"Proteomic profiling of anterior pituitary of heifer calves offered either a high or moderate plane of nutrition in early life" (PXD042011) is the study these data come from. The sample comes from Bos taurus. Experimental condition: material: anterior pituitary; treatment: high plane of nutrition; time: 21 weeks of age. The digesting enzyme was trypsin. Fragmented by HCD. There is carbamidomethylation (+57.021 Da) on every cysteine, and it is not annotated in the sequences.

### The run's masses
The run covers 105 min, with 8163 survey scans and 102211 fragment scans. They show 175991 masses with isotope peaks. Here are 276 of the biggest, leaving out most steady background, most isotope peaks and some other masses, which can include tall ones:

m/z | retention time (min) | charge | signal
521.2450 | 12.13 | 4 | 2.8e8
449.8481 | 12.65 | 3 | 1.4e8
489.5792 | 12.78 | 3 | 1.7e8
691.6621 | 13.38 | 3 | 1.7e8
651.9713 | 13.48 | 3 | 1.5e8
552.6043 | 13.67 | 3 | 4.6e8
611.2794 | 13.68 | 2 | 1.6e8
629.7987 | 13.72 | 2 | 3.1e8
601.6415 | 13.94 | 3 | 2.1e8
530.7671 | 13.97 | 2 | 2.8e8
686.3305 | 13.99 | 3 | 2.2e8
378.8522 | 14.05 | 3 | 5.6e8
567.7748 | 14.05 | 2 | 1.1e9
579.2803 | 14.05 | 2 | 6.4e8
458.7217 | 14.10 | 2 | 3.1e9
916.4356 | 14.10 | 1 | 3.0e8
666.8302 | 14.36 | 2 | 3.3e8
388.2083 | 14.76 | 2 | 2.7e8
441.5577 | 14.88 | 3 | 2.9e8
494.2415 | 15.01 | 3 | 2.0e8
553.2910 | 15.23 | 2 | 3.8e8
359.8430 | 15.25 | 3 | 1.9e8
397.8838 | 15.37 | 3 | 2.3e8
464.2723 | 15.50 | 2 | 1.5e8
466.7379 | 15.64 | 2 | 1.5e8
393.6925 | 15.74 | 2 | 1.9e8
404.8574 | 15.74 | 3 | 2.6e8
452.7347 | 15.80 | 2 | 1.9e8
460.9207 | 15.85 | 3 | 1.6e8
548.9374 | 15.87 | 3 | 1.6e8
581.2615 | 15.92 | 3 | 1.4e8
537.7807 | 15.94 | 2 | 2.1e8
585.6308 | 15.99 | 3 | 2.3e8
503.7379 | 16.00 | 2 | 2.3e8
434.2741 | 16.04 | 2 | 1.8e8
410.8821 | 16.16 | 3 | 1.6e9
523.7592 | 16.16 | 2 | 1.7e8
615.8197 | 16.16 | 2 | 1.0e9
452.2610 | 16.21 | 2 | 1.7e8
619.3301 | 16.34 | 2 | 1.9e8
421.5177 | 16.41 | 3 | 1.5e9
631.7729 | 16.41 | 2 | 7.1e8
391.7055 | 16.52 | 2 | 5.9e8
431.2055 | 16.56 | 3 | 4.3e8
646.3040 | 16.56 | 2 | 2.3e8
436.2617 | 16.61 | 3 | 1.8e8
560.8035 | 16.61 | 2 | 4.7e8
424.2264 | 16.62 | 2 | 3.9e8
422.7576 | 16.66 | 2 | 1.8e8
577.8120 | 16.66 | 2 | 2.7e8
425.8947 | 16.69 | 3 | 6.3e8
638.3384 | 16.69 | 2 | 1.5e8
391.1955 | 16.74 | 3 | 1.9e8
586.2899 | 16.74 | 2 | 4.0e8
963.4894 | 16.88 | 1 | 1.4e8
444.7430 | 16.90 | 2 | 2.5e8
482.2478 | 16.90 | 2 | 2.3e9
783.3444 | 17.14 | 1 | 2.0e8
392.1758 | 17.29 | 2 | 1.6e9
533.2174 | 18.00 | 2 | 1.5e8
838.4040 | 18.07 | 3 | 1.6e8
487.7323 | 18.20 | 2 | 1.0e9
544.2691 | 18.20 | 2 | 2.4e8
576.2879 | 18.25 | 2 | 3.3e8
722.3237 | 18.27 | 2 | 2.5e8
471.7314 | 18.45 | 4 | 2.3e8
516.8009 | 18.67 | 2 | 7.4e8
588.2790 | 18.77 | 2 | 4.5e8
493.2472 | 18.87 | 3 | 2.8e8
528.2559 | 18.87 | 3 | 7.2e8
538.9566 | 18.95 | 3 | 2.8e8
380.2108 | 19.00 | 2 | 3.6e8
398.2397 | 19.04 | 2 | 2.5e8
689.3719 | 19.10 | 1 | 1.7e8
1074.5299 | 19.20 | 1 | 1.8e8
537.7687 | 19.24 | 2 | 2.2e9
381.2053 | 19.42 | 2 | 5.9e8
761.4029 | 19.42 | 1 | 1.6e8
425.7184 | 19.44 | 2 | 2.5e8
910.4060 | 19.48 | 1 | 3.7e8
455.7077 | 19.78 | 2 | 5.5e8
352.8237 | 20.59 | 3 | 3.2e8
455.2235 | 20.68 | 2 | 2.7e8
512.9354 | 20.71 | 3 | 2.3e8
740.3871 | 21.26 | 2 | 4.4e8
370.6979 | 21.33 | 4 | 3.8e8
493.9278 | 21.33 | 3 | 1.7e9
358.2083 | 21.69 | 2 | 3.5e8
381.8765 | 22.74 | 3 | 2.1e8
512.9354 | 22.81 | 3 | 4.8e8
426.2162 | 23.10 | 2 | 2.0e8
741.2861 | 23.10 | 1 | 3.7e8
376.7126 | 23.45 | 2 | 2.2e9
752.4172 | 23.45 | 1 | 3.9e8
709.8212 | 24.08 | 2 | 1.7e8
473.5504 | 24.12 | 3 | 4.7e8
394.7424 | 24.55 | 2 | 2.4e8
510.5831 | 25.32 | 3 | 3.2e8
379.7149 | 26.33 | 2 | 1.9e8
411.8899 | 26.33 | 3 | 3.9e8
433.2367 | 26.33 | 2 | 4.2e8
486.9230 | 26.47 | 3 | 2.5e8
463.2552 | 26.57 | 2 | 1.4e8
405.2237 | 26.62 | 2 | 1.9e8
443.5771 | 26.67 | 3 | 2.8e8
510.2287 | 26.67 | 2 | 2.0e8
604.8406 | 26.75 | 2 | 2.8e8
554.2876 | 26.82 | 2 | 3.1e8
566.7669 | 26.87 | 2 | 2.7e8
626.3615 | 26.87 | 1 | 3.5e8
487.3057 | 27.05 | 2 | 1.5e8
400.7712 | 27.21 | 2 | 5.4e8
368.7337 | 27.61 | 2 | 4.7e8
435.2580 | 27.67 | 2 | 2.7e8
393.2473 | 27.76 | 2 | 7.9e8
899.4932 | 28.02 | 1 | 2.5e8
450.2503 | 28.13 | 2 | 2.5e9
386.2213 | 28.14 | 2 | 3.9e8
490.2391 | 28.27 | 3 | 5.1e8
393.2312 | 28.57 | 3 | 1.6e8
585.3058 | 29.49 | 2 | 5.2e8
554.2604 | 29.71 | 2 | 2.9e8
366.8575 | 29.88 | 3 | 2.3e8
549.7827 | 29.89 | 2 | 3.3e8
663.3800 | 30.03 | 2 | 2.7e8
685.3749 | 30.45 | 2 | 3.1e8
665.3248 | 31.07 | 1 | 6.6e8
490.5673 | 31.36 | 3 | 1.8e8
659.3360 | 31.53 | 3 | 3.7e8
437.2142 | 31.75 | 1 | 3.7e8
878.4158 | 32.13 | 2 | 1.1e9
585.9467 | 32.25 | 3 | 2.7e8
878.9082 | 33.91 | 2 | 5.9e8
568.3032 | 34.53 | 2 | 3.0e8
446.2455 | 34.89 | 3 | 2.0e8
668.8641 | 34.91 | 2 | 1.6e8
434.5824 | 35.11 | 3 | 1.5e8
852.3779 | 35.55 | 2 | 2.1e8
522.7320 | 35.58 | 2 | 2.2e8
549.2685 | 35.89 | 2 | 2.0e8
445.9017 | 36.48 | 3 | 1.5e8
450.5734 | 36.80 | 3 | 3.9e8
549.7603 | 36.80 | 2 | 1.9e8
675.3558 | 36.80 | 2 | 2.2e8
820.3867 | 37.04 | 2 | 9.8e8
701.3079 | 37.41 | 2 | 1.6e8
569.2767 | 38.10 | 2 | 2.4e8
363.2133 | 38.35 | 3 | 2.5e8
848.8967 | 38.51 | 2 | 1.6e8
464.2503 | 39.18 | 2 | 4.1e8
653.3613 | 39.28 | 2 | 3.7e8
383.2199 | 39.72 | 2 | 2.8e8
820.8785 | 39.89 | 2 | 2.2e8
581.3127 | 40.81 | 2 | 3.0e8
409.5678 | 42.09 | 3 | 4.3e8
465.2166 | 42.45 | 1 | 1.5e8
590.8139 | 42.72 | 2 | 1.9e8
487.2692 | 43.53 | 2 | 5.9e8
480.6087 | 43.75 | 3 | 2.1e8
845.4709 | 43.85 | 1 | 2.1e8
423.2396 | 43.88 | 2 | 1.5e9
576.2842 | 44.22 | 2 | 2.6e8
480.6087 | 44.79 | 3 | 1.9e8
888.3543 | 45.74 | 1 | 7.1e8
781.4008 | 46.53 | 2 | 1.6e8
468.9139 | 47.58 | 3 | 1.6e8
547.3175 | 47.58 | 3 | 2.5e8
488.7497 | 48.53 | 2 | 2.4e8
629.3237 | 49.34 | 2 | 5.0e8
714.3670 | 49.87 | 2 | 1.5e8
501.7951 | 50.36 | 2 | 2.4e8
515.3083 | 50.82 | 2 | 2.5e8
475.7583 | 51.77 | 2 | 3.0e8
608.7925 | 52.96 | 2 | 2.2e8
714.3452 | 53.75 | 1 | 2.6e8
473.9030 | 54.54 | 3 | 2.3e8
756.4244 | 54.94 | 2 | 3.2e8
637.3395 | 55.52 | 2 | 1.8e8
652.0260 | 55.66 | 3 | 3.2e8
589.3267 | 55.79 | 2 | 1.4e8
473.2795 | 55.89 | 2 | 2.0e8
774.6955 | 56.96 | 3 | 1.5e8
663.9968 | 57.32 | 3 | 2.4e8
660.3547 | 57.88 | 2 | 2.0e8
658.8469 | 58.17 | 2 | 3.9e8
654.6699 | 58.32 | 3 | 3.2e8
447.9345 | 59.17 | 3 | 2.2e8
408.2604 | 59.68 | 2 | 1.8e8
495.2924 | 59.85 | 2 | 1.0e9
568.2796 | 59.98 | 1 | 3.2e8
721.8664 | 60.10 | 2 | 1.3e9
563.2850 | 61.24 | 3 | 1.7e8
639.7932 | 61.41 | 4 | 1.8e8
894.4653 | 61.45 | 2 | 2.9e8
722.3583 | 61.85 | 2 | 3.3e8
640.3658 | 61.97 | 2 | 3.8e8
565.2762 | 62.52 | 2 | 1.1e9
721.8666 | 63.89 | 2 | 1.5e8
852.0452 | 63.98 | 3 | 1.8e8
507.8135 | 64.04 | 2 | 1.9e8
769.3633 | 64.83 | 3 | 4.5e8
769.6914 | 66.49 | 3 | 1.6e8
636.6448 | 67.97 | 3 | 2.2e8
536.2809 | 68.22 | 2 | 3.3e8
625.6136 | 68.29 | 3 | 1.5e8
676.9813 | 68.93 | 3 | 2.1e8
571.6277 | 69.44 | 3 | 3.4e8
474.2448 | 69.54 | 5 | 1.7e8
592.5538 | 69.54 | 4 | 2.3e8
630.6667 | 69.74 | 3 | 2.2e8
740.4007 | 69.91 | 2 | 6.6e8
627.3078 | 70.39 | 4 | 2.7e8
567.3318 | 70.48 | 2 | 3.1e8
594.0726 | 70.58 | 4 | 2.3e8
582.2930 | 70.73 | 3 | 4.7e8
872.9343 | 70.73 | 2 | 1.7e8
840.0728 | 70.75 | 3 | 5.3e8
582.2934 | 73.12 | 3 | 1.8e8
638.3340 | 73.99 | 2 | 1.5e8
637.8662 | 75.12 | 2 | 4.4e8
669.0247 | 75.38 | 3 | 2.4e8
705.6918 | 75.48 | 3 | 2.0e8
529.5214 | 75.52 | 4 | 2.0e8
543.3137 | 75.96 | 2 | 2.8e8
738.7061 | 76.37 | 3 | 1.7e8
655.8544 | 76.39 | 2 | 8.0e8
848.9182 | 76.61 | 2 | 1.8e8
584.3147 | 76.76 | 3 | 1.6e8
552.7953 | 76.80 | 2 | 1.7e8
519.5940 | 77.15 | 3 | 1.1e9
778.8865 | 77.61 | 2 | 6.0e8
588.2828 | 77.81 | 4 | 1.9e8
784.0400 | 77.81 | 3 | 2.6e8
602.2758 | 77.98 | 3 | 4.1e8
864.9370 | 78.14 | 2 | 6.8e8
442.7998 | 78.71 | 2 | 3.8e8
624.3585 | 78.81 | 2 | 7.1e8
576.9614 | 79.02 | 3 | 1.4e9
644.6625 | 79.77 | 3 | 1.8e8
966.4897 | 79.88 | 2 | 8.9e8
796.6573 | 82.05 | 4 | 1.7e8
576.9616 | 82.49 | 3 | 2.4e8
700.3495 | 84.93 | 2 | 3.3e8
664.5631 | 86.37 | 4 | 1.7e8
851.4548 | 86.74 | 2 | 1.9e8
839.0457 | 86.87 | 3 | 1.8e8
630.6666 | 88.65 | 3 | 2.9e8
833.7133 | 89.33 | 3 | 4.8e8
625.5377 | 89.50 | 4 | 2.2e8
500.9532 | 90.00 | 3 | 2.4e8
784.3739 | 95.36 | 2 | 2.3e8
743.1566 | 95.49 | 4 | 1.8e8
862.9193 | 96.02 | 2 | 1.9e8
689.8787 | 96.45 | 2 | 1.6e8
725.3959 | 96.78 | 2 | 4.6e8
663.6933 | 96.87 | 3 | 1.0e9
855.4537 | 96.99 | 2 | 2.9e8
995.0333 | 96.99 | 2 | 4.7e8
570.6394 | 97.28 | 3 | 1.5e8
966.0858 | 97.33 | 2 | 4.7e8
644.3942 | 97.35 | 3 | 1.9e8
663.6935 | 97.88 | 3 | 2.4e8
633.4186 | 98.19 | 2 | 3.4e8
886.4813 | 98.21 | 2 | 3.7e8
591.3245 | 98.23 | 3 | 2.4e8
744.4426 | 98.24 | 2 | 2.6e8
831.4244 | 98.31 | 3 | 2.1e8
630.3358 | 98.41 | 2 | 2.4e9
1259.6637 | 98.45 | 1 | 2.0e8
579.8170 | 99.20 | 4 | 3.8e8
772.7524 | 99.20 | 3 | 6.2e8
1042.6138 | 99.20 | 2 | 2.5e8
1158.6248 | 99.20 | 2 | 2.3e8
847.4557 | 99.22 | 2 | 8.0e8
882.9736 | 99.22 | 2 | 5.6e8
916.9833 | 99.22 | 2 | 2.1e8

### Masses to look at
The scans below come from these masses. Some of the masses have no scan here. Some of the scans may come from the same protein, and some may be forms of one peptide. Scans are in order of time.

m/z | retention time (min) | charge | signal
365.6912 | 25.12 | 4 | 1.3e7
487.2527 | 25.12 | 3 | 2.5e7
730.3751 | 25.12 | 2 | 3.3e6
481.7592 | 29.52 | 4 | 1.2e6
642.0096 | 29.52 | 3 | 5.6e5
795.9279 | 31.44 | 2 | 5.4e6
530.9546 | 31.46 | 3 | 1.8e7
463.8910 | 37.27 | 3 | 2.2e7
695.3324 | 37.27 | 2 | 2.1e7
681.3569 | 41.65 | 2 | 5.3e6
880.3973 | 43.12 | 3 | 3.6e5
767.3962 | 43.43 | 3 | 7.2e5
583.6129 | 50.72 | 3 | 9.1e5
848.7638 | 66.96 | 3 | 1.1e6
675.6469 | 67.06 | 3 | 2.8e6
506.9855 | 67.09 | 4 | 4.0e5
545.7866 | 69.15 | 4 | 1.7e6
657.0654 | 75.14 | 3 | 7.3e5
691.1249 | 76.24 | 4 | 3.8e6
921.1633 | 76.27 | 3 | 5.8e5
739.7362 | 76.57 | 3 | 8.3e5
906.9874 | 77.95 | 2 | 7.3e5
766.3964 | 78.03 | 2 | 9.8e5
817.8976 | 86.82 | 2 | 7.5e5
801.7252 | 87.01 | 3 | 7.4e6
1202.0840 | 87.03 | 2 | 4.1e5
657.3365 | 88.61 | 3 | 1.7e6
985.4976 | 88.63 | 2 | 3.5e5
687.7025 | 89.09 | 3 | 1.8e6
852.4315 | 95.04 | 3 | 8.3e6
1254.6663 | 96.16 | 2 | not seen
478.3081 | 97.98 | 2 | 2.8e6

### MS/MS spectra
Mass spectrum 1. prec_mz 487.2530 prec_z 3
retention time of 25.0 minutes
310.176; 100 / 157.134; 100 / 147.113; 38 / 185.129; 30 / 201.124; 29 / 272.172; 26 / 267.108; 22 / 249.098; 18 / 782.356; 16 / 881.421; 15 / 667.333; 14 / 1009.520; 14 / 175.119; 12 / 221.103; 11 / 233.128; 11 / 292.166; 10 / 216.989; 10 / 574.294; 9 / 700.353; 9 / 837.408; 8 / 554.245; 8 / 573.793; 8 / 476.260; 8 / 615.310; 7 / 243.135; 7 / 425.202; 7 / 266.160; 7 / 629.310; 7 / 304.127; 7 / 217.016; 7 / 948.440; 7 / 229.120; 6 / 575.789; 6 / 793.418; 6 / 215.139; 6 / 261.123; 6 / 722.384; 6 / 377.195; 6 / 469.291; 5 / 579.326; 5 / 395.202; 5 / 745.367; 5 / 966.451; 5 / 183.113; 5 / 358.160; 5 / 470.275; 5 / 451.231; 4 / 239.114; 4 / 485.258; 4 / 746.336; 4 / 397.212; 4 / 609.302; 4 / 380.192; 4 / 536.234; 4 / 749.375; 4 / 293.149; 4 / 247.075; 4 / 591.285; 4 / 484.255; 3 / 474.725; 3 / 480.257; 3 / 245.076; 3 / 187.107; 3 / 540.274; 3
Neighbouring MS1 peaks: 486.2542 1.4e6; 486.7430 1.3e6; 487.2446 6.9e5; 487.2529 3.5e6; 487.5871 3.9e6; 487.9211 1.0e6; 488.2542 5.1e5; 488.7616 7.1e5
Peptide call: ALEHKVDLEDYK 99%
Source protein: Fibrinogen alpha chain (FGA, P02672)
Annotation:
m/z 147.113: y1
m/z 310.176: y2
m/z 425.202: y3
m/z 554.245: y4
m/z 667.333: y5
m/z 782.356: y6
m/z 881.421: y7
m/z 1009.520: y8
m/z 573.793: y9++
m/z 185.129: b2
m/z 451.231: b4
m/z 579.326: b5
m/z 793.418: b7
m/z 397.212: b7++
m/z 575.789: b10++
m/z 292.166: y2-H2O
m/z 293.149: y2-NH3
m/z 536.234: y4-H2O
m/z 629.310: y10-H2O++
m/z 157.134: a2
m/z 201.124: int(DL-CO)
m/z 215.139: int(LE-CO)
m/z 229.120: int(DL)
m/z 239.114: int(EH-CO)
m/z 243.135: int(LE)
m/z 245.076: int(ED)
m/z 249.098: int(EH-H2O)
m/z 266.160: int(HK)
m/z 267.108: int(EH)
m/z 358.160: int(DLE)
m/z 377.195: int(EHK-H2O)
m/z 380.192: int(LEH)
m/z 395.202: int(EHK)
m/z 480.257: int(HKVD)
m/z 574.294: y9++ 13C

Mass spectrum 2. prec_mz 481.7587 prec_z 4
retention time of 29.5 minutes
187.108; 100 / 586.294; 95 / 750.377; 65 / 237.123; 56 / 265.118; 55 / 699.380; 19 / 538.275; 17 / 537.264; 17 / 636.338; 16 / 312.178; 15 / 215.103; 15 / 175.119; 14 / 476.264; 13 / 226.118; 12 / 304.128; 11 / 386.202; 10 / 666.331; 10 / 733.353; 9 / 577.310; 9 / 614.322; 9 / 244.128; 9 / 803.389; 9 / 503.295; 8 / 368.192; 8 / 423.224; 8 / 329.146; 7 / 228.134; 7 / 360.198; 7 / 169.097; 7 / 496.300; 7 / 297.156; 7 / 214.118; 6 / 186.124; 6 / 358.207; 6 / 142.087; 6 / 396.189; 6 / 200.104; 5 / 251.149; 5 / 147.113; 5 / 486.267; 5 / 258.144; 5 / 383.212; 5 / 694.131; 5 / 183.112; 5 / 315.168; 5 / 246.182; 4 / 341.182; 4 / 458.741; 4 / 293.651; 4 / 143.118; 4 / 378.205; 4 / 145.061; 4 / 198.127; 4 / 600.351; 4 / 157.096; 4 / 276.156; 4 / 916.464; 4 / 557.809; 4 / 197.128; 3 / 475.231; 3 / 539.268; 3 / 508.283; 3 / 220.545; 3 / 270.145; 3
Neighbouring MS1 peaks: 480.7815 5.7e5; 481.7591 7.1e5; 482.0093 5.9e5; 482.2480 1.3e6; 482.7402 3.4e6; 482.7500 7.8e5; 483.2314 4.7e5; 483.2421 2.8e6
Peptide call: SGVAAPQAQVVLHQPEHR 99%
Source protein: Solute carrier family 38 member 10 (SLC38A10, A0A3Q1LQW5)
Annotation:
m/z 175.119: y1
m/z 312.178: y2
m/z 538.275: y4
m/z 666.331: y5
m/z 803.389: y6
m/z 916.464: y7
m/z 458.741: y7++
m/z 508.283: y8++
m/z 557.809: y9++
m/z 145.061: b2
m/z 244.128: b3
m/z 315.168: b4
m/z 386.202: b5
m/z 226.118: b3-H2O
m/z 297.156: b4-H2O
m/z 368.192: b5-H2O
m/z 358.207: a5

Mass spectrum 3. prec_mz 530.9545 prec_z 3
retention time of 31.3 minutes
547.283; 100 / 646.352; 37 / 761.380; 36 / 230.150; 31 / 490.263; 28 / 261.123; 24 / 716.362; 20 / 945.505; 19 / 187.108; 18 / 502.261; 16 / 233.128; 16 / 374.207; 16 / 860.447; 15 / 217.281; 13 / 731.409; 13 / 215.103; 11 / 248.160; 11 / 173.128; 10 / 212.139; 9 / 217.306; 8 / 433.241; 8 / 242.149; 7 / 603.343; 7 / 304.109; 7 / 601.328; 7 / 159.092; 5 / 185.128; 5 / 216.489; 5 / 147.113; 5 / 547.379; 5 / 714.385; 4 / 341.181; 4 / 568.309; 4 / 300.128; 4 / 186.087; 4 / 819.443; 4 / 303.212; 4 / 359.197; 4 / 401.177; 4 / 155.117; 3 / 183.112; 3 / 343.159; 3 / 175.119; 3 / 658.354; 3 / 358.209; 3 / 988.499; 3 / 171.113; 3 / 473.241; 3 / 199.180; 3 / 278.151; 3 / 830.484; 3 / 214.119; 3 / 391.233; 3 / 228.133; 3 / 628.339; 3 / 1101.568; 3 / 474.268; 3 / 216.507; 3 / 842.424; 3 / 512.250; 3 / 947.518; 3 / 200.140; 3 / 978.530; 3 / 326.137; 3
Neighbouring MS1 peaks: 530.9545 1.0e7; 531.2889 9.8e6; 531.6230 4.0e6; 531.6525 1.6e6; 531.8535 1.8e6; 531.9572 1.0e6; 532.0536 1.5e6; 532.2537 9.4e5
Peptide call: TKPYIQVDVGGGQTK 99%
Source protein: Endoplasmic reticulum chaperone BiP (HSPA5, Q0VCX2)
Annotation:
m/z 147.113: y1
m/z 248.160: y2
m/z 433.241: y4
m/z 547.283: y6
m/z 646.352: y7
m/z 761.380: y8
m/z 860.447: y9
m/z 988.499: y10
m/z 230.150: b2
m/z 490.263: b4
m/z 731.409: b6
m/z 830.484: b7
m/z 945.505: b8
m/z 358.209: y3-H2O
m/z 359.197: y3-NH3
m/z 628.339: y7-H2O
m/z 212.139: b2-H2O
m/z 473.241: b4-NH3
m/z 714.385: b6-NH3
m/z 186.087: int(GQ)
m/z 187.108: int(VD-CO)
m/z 200.140: int(QV-CO)
m/z 214.119: int(VGG)
m/z 215.103: int(VD)
m/z 228.133: int(QV)
m/z 233.128: int(PY-CO)
m/z 242.149: int(IQ)
m/z 261.123: int(PY)
m/z 300.128: int(GGGQ)
m/z 343.159: int(QVD)
m/z 374.207: int(PYI)
m/z 716.362: int(PYIQVD)

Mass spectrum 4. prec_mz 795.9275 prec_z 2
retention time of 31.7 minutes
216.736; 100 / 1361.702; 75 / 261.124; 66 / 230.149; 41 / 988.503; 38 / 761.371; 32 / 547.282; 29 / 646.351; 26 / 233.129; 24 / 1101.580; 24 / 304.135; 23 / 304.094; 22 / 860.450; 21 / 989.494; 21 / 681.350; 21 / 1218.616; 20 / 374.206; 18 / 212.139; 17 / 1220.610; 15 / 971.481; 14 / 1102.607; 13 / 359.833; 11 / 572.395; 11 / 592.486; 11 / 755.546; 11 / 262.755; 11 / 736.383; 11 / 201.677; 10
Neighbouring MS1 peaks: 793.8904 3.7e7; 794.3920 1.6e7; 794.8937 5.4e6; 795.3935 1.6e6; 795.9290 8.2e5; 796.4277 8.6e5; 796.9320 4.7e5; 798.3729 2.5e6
The same neutral mass as scan 3, at another charge and at about the same time. The peaks in common include that scan's b2, y6, y7, y8, y9 and y10.
Peptide call: TKPYIQVDVGGGQTK 99%
Source protein: Endoplasmic reticulum chaperone BiP (HSPA5, Q0VCX2)
Annotation:
m/z 547.282: y6
m/z 646.351: y7
m/z 761.371: y8
m/z 860.450: y9
m/z 988.503: y10
m/z 1361.702: y13
m/z 681.350: y13++
m/z 230.149: b2
m/z 1101.580: b10
m/z 971.481: y10-NH3
m/z 212.139: b2-H2O
m/z 233.129: int(PY-CO)
m/z 261.124: int(PY)
m/z 374.206: int(PYI)

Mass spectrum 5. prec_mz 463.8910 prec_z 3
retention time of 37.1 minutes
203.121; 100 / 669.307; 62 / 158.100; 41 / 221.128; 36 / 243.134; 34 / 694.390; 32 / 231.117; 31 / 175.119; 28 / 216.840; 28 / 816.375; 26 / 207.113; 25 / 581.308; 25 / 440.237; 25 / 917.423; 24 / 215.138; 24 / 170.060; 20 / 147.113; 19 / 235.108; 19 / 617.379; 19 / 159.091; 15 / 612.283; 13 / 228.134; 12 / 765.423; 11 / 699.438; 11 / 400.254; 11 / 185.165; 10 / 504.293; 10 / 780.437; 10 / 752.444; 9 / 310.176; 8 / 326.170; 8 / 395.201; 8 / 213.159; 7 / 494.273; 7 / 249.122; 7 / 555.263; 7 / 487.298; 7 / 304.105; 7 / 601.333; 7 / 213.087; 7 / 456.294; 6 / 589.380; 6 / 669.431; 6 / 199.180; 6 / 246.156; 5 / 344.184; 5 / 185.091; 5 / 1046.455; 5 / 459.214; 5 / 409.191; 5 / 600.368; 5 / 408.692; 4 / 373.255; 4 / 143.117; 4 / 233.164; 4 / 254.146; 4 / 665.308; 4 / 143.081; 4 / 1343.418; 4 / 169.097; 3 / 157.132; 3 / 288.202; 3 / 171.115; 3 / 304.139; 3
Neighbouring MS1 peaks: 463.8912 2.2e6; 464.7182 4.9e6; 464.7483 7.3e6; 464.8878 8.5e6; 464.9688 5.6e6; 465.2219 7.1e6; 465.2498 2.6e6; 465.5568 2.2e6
Peptide call: MVLETFGGDGHAR 99%
Source protein: Fibrinogen alpha chain (FGA, P02672)
Annotation:
m/z 175.119: y1
m/z 246.156: y2
m/z 440.237: y4
m/z 555.263: y5
m/z 612.283: y6
m/z 669.307: y7
m/z 816.375: y8
m/z 408.692: y8++
m/z 917.423: y9
m/z 459.214: y9++
m/z 231.117: b2
m/z 203.121: a2
m/z 326.170: int(LET-H2O)
m/z 344.184: int(LET)

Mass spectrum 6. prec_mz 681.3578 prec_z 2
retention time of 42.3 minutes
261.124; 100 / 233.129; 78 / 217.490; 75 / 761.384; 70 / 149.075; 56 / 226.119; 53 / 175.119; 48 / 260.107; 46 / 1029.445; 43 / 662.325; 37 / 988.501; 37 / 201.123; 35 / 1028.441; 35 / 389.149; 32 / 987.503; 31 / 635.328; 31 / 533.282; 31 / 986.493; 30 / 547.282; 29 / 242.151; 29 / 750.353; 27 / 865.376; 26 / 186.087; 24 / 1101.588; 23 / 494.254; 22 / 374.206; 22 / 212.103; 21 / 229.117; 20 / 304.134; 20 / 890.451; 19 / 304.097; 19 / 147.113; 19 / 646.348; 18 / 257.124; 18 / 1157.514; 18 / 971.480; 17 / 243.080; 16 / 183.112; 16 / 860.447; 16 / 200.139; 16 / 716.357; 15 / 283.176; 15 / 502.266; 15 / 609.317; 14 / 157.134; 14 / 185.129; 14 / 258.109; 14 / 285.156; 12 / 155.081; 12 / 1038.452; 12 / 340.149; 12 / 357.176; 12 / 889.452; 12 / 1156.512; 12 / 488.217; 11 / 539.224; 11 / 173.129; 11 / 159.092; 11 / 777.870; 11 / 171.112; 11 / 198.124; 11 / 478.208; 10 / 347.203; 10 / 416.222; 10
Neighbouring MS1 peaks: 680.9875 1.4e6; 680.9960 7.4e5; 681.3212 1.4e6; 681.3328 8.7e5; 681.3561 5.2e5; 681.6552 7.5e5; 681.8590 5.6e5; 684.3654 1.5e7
Compared with scan 4, this peptide measures about 229.14 Da lighter. Recurring here: that scan's y6, y7, y8, y9 and y10.
Peptide call: PYIQVDVGGGQTK 99%
Source protein: Endoplasmic reticulum chaperone BiP (HSPA5, Q0VCX2)
Annotation:
m/z 147.113: y1
m/z 547.282: y6
m/z 646.348: y7
m/z 761.384: y8
m/z 860.447: y9
m/z 988.501: y10
m/z 1101.588: y11
m/z 261.124: b2
m/z 374.206: b3
m/z 502.266: b4
m/z 716.357: b6
m/z 986.493: b10
m/z 971.480: y10-NH3
m/z 233.129: a2
m/z 987.503: b10 13C

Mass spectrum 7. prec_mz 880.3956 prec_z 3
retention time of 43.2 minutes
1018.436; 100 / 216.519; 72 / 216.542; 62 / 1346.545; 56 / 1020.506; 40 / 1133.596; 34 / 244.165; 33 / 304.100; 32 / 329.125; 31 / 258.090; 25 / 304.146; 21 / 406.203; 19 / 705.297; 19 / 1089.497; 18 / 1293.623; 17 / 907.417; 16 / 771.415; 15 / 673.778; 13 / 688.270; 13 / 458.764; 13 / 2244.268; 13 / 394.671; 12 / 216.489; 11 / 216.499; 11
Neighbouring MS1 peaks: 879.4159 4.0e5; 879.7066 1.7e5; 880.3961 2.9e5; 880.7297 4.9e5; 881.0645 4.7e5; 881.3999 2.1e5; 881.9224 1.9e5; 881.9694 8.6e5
Peptide call: ASEPHSQGLLLCPCAPTDQGCGQR 90%
Source protein: GDNF family receptor alpha-3 (GFRA3, A0AAF6DMG7)
Annotation:
m/z 705.297: y6
m/z 1018.436: y9
m/z 1346.545: y12
m/z 673.778: y12++
m/z 907.417: b9
m/z 1020.506: b10
m/z 1133.596: b11
m/z 1293.623: b12
m/z 688.270: y6-NH3
m/z 258.090: int(CP)
m/z 329.125: int(PCA)

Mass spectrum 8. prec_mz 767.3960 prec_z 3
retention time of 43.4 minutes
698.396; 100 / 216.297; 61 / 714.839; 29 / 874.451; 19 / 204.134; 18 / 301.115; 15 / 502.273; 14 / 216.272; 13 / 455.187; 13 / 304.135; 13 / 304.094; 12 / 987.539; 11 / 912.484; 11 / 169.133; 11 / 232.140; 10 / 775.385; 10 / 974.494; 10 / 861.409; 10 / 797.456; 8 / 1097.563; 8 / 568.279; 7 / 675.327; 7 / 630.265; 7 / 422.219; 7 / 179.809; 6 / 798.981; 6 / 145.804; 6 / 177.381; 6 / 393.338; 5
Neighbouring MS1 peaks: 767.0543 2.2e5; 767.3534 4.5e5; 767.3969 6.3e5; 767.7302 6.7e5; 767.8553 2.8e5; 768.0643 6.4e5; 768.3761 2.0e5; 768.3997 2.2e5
Peptide call: GVHQGPQAVLSEGQDVPVAGAGAR 90%
Source protein: Solute carrier family 38 member 10 (SLC38A10, A0A3Q1LQW5)
Annotation:
m/z 502.273: y6
m/z 698.396: y8
m/z 797.456: y9
m/z 912.484: y10
m/z 1097.563: y12
m/z 422.219: b4
m/z 775.385: b8
m/z 874.451: b9
m/z 987.539: b10
m/z 301.115: int(GQD)

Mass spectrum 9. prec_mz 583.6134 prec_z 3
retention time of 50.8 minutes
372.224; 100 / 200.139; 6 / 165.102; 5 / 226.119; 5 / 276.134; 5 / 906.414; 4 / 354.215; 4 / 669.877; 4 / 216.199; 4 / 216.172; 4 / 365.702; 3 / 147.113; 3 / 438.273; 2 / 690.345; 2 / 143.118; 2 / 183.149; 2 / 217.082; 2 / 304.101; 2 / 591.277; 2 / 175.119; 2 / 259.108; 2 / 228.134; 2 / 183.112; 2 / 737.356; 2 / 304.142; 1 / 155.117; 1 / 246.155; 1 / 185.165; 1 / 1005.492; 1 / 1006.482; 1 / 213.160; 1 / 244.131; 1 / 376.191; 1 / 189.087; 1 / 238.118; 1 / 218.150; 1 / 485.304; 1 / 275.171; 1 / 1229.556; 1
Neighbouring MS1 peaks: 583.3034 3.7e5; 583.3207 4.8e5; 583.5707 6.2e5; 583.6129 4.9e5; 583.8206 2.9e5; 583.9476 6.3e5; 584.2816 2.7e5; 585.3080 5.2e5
Peptide call: FQFPSHVTDVSEEAR 90%
Source protein: Serine/threonine-protein kinase MRCK beta (CDC42BPB, E1BP72)
Annotation:
m/z 175.119: y1
m/z 246.155: y2
m/z 591.277: y5
m/z 690.345: y6
m/z 906.414: y8
m/z 1005.492: y9
m/z 1229.556: y11
m/z 737.356: y13++
m/z 276.134: b2
m/z 259.108: b2-NH3

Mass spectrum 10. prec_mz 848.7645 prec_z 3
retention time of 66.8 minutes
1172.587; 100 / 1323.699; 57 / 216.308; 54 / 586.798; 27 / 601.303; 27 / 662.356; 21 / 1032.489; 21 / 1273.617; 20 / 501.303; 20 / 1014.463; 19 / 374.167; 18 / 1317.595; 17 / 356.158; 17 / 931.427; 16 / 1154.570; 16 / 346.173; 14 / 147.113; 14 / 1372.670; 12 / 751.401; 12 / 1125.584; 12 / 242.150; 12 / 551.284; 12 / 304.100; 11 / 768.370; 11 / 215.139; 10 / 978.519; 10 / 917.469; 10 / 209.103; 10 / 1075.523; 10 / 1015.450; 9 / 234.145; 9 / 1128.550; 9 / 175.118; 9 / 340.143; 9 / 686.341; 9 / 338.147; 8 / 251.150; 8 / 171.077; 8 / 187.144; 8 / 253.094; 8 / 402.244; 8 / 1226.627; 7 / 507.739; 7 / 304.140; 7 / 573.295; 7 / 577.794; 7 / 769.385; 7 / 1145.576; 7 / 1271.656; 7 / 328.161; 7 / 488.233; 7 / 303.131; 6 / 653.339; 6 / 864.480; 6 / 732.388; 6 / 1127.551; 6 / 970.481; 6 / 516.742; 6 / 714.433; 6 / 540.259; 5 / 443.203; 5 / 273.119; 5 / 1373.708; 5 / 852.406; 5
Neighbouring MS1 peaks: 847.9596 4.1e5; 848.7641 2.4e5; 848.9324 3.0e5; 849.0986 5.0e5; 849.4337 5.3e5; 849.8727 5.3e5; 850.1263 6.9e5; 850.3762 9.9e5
Peptide call: AHMVTLDYTLQVPGTGQSGSPGLSK 99%
Source protein: Glycine N-methyltransferase (GNMT, A0ABI0P0W8)
Annotation:
m/z 147.113: y1
m/z 234.145: y2
m/z 501.303: y5
m/z 251.150: y5++
m/z 732.388: y8
m/z 917.469: y10
m/z 1075.523: y12
m/z 1172.587: y13
m/z 586.798: y13++
m/z 1271.656: y14
m/z 209.103: b2
m/z 340.143: b3
m/z 540.259: b5
m/z 653.339: b6
m/z 768.370: b7
m/z 931.427: b8
m/z 1032.489: b9
m/z 516.742: b9++
m/z 1145.576: b10
m/z 573.295: b10++
m/z 1273.617: b11
m/z 1372.670: b12
m/z 242.150: y5-H2O++
m/z 1154.570: y13-H2O
m/z 577.794: y13-H2O++
m/z 1014.463: b9-H2O
m/z 507.739: b9-H2O++
m/z 1127.551: b10-H2O
m/z 187.144: int(TL-CO)
m/z 215.139: int(TL)
m/z 273.119: int(GQS)
Likely interfering peptide: STGGAPTFNITVTMTAK/2 at m/z 848.93, with b4 303.131, b5 374.167, y5 551.284, y7 751.401, y8 864.480, y12 1323.699

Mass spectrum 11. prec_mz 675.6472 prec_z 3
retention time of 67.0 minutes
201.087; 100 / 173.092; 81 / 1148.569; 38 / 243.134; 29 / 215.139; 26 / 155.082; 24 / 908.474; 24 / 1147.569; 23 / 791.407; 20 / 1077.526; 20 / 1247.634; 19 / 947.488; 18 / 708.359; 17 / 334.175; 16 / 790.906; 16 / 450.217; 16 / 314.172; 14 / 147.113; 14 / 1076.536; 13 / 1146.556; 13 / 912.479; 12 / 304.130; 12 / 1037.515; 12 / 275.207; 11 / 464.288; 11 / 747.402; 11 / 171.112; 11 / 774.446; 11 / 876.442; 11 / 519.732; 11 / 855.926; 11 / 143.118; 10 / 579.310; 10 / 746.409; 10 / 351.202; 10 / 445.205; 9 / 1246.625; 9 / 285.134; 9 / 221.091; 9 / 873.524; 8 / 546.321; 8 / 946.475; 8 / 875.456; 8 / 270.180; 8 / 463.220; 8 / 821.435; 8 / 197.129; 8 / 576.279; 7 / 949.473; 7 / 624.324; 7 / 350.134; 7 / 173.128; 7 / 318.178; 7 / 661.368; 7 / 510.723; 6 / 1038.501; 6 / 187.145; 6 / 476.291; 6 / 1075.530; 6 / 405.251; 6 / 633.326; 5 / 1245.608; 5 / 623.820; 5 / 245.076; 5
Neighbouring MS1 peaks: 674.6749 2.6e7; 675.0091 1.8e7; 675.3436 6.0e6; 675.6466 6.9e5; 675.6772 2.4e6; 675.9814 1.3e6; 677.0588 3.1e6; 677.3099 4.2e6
Peptide call: HFKMEDEAESLEDLGFK 90%
Source protein: Fibrinogen alpha chain (FGA, P02672)
Annotation:
m/z 147.113: y1
m/z 351.202: y3
m/z 464.288: y4
m/z 579.310: y5
m/z 708.359: y6
m/z 821.435: y7
m/z 908.474: y8
m/z 1037.515: y9
m/z 285.134: b2
m/z 334.175: y3-NH3
Likely interfering peptide: AELEYGLVAEAEAEAAEKK/3 at m/z 674.34, with b2 201.087, y2 275.207, b3 314.172, y5 546.321, y7 746.409, b8 875.456, b10 1075.530

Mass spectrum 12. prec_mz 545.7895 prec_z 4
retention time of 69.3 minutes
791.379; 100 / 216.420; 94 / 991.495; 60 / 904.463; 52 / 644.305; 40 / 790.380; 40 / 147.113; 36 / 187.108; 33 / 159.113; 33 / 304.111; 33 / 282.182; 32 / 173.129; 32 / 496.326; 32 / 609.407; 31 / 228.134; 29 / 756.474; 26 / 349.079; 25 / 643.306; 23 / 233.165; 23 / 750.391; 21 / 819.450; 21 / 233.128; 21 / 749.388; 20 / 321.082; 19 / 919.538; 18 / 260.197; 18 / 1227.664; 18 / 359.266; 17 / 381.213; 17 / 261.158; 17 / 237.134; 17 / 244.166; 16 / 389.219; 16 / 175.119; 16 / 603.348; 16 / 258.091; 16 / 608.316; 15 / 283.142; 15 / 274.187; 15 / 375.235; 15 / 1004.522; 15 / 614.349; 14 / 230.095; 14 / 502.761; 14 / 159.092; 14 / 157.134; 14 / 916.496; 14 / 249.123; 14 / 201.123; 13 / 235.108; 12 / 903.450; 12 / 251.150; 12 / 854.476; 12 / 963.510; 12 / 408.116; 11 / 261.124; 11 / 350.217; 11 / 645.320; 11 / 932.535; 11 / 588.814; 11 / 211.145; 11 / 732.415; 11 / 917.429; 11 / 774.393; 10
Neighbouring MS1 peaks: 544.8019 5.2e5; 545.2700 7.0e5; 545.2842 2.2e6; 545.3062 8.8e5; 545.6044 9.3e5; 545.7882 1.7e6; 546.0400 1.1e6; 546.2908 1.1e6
Peptide call: PYKPGQAYVPCYFIHVLK 99%
Source protein: Glycine N-methyltransferase (GNMT, A0ABI0P0W8)
Annotation:
m/z 147.113: y1
m/z 260.197: y2
m/z 359.266: y3
m/z 496.326: y4
m/z 609.407: y5
m/z 756.474: y6
m/z 919.538: y7
m/z 588.814: y9++
m/z 261.124: b2
m/z 389.219: b3
m/z 1004.522: b9
m/z 502.761: b9++
m/z 233.128: a2

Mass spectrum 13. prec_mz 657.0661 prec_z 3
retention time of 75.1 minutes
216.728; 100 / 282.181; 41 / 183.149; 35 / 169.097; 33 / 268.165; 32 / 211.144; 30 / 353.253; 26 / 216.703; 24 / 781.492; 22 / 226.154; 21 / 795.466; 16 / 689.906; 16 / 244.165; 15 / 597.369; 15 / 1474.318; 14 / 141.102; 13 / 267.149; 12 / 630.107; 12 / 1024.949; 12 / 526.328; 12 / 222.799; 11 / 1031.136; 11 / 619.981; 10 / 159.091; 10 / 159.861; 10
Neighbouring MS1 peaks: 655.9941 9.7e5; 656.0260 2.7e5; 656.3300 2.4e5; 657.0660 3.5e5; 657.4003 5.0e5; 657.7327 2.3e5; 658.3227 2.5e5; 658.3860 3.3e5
Peptide call: LPAVPLPSAQTLALAGPKPK 90%
Source protein: Serine/threonine-protein kinase MRCK beta (CDC42BPB, E1BP72)
Annotation:
m/z 244.165: y2
m/z 597.369: y6
m/z 781.492: y8
m/z 689.906: y14++
m/z 211.144: b2
m/z 282.181: b3
m/z 226.154: y2-H2O
m/z 183.149: a2
m/z 268.165: int(PAV)

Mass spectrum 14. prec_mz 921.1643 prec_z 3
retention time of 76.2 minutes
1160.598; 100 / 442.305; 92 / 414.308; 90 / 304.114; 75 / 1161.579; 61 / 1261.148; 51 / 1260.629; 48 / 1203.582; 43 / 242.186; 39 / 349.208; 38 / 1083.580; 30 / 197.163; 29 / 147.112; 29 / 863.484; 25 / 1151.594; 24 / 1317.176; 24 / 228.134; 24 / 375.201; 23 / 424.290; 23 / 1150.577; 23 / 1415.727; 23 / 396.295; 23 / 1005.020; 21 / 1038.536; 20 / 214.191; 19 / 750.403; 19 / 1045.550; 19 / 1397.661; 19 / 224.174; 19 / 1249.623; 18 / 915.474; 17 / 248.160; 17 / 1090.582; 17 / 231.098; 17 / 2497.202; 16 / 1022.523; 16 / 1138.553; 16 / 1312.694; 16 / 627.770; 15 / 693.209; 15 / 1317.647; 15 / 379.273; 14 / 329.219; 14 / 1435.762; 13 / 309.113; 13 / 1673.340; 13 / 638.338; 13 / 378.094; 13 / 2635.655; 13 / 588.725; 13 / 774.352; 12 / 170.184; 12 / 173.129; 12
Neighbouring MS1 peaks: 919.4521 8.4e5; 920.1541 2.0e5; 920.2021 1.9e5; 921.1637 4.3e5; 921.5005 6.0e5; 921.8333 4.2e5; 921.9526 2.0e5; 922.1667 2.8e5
Peptide call: KISIPVDTSNRDTMLNIINSSITTK 99%
Source protein: T-complex protein 1 subunit gamma (CCT3, Q3T0K2)
Annotation:
m/z 147.112: y1
m/z 248.160: y2
m/z 349.208: y3
m/z 750.403: y7
m/z 863.484: y8
m/z 1435.762: y13
m/z 1005.020: y18++
m/z 1160.598: y21++
m/z 1260.629: y23++
m/z 1317.176: y24++
m/z 242.186: b2
m/z 329.219: b3
m/z 442.305: b4
m/z 1150.577: b21++
m/z 1151.594: y21-H2O++
m/z 224.174: b2-H2O
m/z 424.290: b4-H2O
m/z 1038.536: b10-NH3
m/z 214.191: a2
m/z 414.308: a4
m/z 915.474: parent-NH3+++
m/z 228.134: int(LN)
m/z 304.114: int(DTS)

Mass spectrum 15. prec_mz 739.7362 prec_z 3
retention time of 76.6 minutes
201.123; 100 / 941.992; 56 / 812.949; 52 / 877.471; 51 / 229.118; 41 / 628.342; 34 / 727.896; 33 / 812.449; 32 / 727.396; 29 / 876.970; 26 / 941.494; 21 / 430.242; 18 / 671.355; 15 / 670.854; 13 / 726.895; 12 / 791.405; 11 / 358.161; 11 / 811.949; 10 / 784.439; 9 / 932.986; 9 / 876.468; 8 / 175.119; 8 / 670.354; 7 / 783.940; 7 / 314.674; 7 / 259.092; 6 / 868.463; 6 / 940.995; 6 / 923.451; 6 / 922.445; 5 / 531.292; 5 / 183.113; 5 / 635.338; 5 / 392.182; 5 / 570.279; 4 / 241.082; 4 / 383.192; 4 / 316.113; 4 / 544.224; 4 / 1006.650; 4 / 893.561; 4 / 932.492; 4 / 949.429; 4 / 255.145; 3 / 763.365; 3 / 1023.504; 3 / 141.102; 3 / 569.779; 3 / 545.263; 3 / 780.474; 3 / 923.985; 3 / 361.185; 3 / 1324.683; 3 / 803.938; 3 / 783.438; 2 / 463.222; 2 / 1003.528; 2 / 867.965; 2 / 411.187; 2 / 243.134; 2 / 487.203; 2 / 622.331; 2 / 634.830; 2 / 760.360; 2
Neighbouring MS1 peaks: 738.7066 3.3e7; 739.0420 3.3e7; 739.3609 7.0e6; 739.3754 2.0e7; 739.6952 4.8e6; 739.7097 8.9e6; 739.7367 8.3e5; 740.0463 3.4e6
Peptide call: RIAQPTLLLYVDAGPETMTK 90%
Source protein: Adenylate kinase isoenzyme 1 (AK1, P00570)
Annotation:
m/z 763.365: y7
m/z 949.429: y9
m/z 780.474: b7
m/z 893.561: b8
m/z 1006.650: b9
m/z 361.185: y3-H2O
m/z 463.222: y4-NH3

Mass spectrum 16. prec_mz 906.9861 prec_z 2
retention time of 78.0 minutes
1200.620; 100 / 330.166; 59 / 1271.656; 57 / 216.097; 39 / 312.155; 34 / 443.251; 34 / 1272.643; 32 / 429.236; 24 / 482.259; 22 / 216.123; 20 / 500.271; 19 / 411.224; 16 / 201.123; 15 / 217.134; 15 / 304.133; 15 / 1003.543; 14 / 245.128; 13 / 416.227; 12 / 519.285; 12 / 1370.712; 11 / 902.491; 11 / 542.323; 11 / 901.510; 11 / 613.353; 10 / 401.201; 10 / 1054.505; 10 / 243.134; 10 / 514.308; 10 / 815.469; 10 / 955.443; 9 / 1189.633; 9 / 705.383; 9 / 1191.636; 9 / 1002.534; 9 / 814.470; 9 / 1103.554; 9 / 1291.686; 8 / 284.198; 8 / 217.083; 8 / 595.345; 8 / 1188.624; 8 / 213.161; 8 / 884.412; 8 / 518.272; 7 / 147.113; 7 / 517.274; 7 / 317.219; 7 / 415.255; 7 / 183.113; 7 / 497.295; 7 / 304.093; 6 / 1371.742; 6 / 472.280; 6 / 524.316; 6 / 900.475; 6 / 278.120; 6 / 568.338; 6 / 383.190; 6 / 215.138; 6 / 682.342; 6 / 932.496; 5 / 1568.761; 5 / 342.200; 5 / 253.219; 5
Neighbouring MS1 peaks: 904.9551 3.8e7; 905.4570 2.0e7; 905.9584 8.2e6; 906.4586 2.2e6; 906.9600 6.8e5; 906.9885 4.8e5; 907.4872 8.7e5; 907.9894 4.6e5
Peptide call: LSELVAPGNVQWMAAVK 99%
Source protein: Serine/threonine-protein kinase MRCK beta (CDC42BPB, E1BP72)
Annotation:
m/z 147.113: y1
m/z 317.219: y3
m/z 705.383: y6
m/z 932.496: y8
m/z 1103.554: y10
m/z 1200.620: y11
m/z 1271.656: y12
m/z 1370.712: y13
m/z 201.123: b2
m/z 330.166: b3
m/z 443.251: b4
m/z 542.323: b5
m/z 613.353: b6
m/z 183.113: b2-H2O
m/z 312.155: b3-H2O
m/z 524.316: b5-H2O
m/z 595.345: b6-H2O
m/z 415.255: a4
m/z 213.161: int(LV)
m/z 215.138: int(EL-CO)
m/z 217.083: int(SE)
m/z 243.134: int(EL)
m/z 284.198: int(LVA)
m/z 342.200: int(ELV)
m/z 429.236: int(SELV)

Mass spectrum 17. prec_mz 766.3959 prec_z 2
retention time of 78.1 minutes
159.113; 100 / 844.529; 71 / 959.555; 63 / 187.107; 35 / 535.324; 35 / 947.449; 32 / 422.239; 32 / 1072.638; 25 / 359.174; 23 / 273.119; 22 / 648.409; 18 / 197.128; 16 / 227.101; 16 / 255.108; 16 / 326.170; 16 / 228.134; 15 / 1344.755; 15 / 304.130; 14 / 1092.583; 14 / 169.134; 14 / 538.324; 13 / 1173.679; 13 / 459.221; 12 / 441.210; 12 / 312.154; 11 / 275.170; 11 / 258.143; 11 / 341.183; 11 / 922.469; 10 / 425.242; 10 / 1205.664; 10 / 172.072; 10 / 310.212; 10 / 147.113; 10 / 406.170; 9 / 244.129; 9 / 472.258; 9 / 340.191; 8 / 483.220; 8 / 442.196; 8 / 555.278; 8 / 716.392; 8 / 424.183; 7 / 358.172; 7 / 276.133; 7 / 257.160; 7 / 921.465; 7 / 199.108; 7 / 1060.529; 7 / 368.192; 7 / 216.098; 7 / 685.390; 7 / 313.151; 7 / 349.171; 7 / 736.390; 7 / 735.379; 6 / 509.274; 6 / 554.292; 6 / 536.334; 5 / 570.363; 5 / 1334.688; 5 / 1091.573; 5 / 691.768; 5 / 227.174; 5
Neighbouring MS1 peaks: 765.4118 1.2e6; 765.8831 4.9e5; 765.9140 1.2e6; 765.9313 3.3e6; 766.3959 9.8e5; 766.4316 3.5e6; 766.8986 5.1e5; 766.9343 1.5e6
Peptide call: LNMLIPDSDLCLK 90%
Source protein: GDNF family receptor alpha-3 (GFRA3, A0AAF6DMG7)
Annotation:
m/z 147.113: y1
m/z 368.192: y6++
m/z 947.449: y8
m/z 1060.529: y9
m/z 228.134: b2
m/z 359.174: b3
m/z 472.258: b4
Likely interfering peptide: SVGNTIDPVILFQK/2 at m/z 765.93, with b2 187.107, b3 244.129, y2 275.170, b4 358.172, y3 422.239, b5 459.221, y4 535.324, y5 648.409, y7 844.529, y8 959.555, y9 1072.638, y10 1173.679, y12 1344.755

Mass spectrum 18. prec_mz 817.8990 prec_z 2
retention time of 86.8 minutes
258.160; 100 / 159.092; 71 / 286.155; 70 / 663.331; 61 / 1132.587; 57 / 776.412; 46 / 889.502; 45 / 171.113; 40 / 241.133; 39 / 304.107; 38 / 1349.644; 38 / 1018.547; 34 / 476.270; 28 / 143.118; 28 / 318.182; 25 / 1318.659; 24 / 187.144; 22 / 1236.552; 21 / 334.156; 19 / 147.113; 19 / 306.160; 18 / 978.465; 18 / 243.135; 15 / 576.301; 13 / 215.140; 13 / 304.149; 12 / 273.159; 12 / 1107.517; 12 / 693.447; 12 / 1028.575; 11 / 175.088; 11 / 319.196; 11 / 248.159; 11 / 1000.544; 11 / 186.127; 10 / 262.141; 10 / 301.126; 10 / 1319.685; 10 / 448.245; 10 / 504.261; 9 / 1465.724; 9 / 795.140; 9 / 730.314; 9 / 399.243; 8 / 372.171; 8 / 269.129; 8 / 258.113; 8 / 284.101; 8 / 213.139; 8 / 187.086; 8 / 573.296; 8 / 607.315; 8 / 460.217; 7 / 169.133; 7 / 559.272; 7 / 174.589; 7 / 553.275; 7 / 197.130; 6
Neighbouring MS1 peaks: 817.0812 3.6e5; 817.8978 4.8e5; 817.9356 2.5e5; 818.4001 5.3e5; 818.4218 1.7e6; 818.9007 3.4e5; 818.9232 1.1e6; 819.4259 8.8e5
Peptide call: WVIEEANWMTLDK 99%
Source protein: Glycine N-methyltransferase (GNMT, A0ABI0P0W8)
Annotation:
m/z 147.113: y1
m/z 262.141: y2
m/z 476.270: y4
m/z 607.315: y5
m/z 978.465: y8
m/z 1107.517: y9
m/z 1236.552: y10
m/z 1349.644: y11
m/z 286.155: b2
m/z 399.243: b3
m/z 258.160: a2
m/z 159.092: imm W
Likely interfering peptide: VAFWNELLSQEATK/2 at m/z 818.42, with b2 171.113, y2 248.159, b3 318.182, y3 319.196, b4 504.261, y5 576.301, y6 663.331, y7 776.412, y8 889.502, y9 1018.547, y10 1132.587, y11 1318.659

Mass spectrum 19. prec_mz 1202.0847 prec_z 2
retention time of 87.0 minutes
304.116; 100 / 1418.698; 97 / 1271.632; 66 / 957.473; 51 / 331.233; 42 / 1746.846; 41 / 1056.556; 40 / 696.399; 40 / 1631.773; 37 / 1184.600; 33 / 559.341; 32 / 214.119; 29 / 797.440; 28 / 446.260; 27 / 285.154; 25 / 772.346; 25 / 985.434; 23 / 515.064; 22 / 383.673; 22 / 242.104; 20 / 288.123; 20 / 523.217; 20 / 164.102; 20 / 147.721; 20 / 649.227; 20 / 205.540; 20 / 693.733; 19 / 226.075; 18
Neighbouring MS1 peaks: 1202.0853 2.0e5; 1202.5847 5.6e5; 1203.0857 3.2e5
Peptide call: VNAEGSVDNVFSQVCTHLDALK 99%
Source protein: Adenylate kinase isoenzyme 1 (AK1, P00570)
Annotation:
m/z 331.233: y3
m/z 446.260: y4
m/z 559.341: y5
m/z 696.399: y6
m/z 797.440: y7
m/z 957.473: y8
m/z 1056.556: y9
m/z 1184.600: y10
m/z 1271.632: y11
m/z 1418.698: y12
m/z 1746.846: y15
m/z 214.119: b2
m/z 285.154: b3
m/z 772.346: b8

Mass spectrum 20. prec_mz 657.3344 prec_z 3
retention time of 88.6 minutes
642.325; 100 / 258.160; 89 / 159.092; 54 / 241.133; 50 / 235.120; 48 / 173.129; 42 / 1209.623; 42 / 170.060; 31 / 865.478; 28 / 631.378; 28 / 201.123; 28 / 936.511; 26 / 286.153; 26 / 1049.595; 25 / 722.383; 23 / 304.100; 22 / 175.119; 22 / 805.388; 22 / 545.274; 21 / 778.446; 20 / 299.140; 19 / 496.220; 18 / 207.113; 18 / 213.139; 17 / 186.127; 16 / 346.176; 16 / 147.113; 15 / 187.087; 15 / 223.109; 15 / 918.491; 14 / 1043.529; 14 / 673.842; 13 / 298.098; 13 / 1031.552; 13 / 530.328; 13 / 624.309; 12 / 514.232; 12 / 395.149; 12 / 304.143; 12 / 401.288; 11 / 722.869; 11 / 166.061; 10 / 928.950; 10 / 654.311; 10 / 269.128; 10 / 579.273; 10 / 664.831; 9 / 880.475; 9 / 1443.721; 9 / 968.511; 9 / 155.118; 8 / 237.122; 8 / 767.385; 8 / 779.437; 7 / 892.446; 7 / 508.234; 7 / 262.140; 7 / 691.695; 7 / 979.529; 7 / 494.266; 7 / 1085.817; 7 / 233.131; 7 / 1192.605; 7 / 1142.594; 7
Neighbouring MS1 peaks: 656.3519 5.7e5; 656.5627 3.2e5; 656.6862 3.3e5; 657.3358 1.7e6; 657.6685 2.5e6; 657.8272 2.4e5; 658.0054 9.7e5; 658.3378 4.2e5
Peptide call: LSYYPHCLASFTELLR 99%
Source protein: Glycine N-methyltransferase (GNMT, A0ABI0P0W8)
Annotation:
m/z 175.119: y1
m/z 401.288: y3
m/z 530.328: y4
m/z 631.378: y5
m/z 778.446: y6
m/z 865.478: y7
m/z 936.511: y8
m/z 1049.595: y9
m/z 1209.623: y10
m/z 673.842: y11++
m/z 1443.721: y12
m/z 722.383: y12++
m/z 928.950: y15++
m/z 201.123: b2
m/z 624.309: b5
m/z 918.491: y8-H2O
m/z 1192.605: y10-NH3
m/z 664.831: y11-H2O++
m/z 346.176: b3-H2O
m/z 173.129: a2
m/z 395.149: int(PHC)
m/z 508.234: int(PHCL)
m/z 579.273: int(PHCLA)

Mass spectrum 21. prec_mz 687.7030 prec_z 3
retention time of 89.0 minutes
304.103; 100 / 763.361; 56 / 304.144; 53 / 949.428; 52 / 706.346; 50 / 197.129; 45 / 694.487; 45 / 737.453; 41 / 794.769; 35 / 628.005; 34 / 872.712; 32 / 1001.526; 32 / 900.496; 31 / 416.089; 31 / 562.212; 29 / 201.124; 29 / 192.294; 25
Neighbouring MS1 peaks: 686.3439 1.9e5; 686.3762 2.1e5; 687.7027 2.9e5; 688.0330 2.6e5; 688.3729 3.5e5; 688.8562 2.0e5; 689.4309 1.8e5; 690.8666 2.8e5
Against scan 15, this peptide measures about 156.10 Da lighter. Shared peaks include scan 15's y7 and y9. Moved by the same mass: that scan's b8 to 737.453 (b7 here).
Peptide call: IAQPTLLLYVDAGPETMTK 60%
Source protein: Adenylate kinase isoenzyme 1 (AK1, P00570), if the peptide is right
Annotation:
m/z 706.346: y6
m/z 763.361: y7
m/z 949.428: y9
m/z 737.453: b7

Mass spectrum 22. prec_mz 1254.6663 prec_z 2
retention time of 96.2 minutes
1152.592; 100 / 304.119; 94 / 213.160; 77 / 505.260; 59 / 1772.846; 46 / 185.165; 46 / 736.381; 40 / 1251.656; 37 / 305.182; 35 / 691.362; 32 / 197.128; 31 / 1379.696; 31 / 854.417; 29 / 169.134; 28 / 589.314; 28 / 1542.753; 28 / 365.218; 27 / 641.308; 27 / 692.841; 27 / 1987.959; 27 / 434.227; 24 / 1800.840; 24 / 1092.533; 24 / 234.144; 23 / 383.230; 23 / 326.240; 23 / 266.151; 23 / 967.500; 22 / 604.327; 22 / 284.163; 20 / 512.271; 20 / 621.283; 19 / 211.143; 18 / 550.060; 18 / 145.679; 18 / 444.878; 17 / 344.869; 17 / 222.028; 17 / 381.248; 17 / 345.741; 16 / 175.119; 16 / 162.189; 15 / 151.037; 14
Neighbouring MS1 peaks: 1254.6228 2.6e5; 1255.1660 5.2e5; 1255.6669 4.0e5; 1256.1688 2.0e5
Peptide call: VILPVSVEEYQVGQLYSVAEASK 99%
Source protein: Phosphatidylinositol transfer protein alpha isoform (PITPNA, Q2HJ54)
Annotation:
m/z 234.144: y2
m/z 305.182: y3
m/z 434.227: y4
m/z 505.260: y5
m/z 604.327: y6
m/z 691.362: y7
m/z 854.417: y8
m/z 967.500: y9
m/z 1152.592: y11
m/z 1251.656: y12
m/z 1379.696: y13
m/z 1542.753: y14
m/z 1800.840: y16
m/z 213.160: b2
m/z 326.240: b3
m/z 185.165: a2
m/z 169.134: int(PV-CO)
m/z 197.128: int(PV)
m/z 211.143: int(LP)
m/z 383.230: int(PVSV)
m/z 512.271: int(PVSVE)
m/z 641.308: int(PVSVEE)

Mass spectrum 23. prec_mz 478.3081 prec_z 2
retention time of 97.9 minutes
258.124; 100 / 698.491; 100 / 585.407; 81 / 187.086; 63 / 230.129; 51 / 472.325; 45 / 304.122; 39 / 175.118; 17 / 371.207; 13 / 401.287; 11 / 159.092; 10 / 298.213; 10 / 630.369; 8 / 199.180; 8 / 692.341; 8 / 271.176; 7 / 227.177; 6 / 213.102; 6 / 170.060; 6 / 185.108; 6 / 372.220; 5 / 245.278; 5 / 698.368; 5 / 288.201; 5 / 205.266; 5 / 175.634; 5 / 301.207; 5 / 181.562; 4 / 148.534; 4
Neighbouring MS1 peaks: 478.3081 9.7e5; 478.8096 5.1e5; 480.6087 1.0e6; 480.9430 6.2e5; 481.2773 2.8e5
Peptide call: AWLLALLR 99%
Source protein: Glycine N-methyltransferase (GNMT, A0ABI0P0W8)
Annotation:
m/z 175.118: y1
m/z 288.201: y2
m/z 401.287: y3
m/z 472.325: y4
m/z 585.407: y5
m/z 698.491: y6
m/z 258.124: b2
m/z 371.207: b3
m/z 271.176: y2-NH3
m/z 230.129: a2
m/z 199.180: int(LL-CO)
m/z 227.177: int(LL)
m/z 298.213: int(LLA)
m/z 159.092: imm W

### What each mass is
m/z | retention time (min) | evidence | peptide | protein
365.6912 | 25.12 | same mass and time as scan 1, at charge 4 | ALEHKVDLEDYK | FGA
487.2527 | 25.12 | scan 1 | ALEHKVDLEDYK | FGA
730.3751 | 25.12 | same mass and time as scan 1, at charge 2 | ALEHKVDLEDYK | FGA
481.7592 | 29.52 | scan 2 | SGVAAPQAQVVLHQPEHR | SLC38A10
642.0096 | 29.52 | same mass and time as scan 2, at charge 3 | SGVAAPQAQVVLHQPEHR | SLC38A10
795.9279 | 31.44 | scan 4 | TKPYIQVDVGGGQTK | HSPA5
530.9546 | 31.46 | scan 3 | TKPYIQVDVGGGQTK | HSPA5
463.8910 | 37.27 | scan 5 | MVLETFGGDGHAR | FGA
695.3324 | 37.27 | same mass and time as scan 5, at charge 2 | MVLETFGGDGHAR | FGA
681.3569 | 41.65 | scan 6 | PYIQVDVGGGQTK | HSPA5
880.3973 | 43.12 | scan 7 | ASEPHSQGLLLCPCAPTDQGCGQR | GFRA3
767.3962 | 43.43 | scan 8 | GVHQGPQAVLSEGQDVPVAGAGAR | SLC38A10
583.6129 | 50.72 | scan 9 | FQFPSHVTDVSEEAR | CDC42BPB
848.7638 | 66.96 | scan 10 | AHMVTLDYTLQVPGTGQSGSPGLSK | GNMT
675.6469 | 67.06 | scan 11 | HFKMEDEAESLEDLGFK | FGA
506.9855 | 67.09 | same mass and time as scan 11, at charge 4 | HFKMEDEAESLEDLGFK | FGA
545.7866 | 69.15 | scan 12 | PYKPGQAYVPCYFIHVLK | GNMT
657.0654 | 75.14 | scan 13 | LPAVPLPSAQTLALAGPKPK | CDC42BPB
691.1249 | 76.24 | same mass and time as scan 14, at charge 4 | KISIPVDTSNRDTMLNIINSSITTK | CCT3
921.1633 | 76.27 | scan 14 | KISIPVDTSNRDTMLNIINSSITTK | CCT3
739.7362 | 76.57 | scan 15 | RIAQPTLLLYVDAGPETMTK | AK1
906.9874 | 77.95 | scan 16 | LSELVAPGNVQWMAAVK | CDC42BPB
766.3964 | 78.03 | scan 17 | LNMLIPDSDLCLK | GFRA3
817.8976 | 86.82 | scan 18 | WVIEEANWMTLDK | GNMT
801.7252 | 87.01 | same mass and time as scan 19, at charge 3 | VNAEGSVDNVFSQVCTHLDALK | AK1
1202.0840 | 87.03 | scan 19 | VNAEGSVDNVFSQVCTHLDALK | AK1
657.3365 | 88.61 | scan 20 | LSYYPHCLASFTELLR | GNMT
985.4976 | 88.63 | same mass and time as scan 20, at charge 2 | LSYYPHCLASFTELLR | GNMT
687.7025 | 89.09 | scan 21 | IAQPTLLLYVDAGPETMTK (uncertain) | AK1, if the peptide is right
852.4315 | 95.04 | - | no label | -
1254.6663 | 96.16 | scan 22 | VILPVSVEEYQVGQLYSVAEASK | PITPNA
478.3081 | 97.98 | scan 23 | AWLLALLR | GNMT

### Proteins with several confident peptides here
- Scans 1, 5 and 11: 3 peptides of Fibrinogen alpha chain (FGA, P02672). These scans cover residues 190-201, 262-274 and 569-585 of its 615 residues.
- Scans 2 and 8: 2 peptides of Solute carrier family 38 member 10 (SLC38A10, A0A3Q1LQW5). These scans cover residues 590-613 and 926-943 of its 1089 residues.
- Scans 3, 4 and 6: 2 peptides of Endoplasmic reticulum chaperone BiP (HSPA5, Q0VCX2). These scans cover residues 125-139 of its 655 residues.
- Scans 7 and 17: 2 peptides of GDNF family receptor alpha-3 (GFRA3, A0AAF6DMG7). These scans cover residues 146-158 and 201-224 of its 400 residues.
- Scans 9, 13 and 16: 3 peptides of Serine/threonine-protein kinase MRCK beta (CDC42BPB, E1BP72). These scans cover residues 300-314, 1006-1025 and 1368-1384 of its 1712 residues.
- Scans 10, 12, 18, 20 and 23: 5 peptides of Glycine N-methyltransferase (GNMT, A0ABI0P0W8). These scans cover residues 64-71, 128-140, 233-257, 260-275 and 292-309 of its 312 residues.
- Scans 15 and 19: 2 peptides of Adenylate kinase isoenzyme 1 (AK1, P00570). These scans cover residues 108-127 and 173-194 of its 194 residues. Scan 21 may belong here too.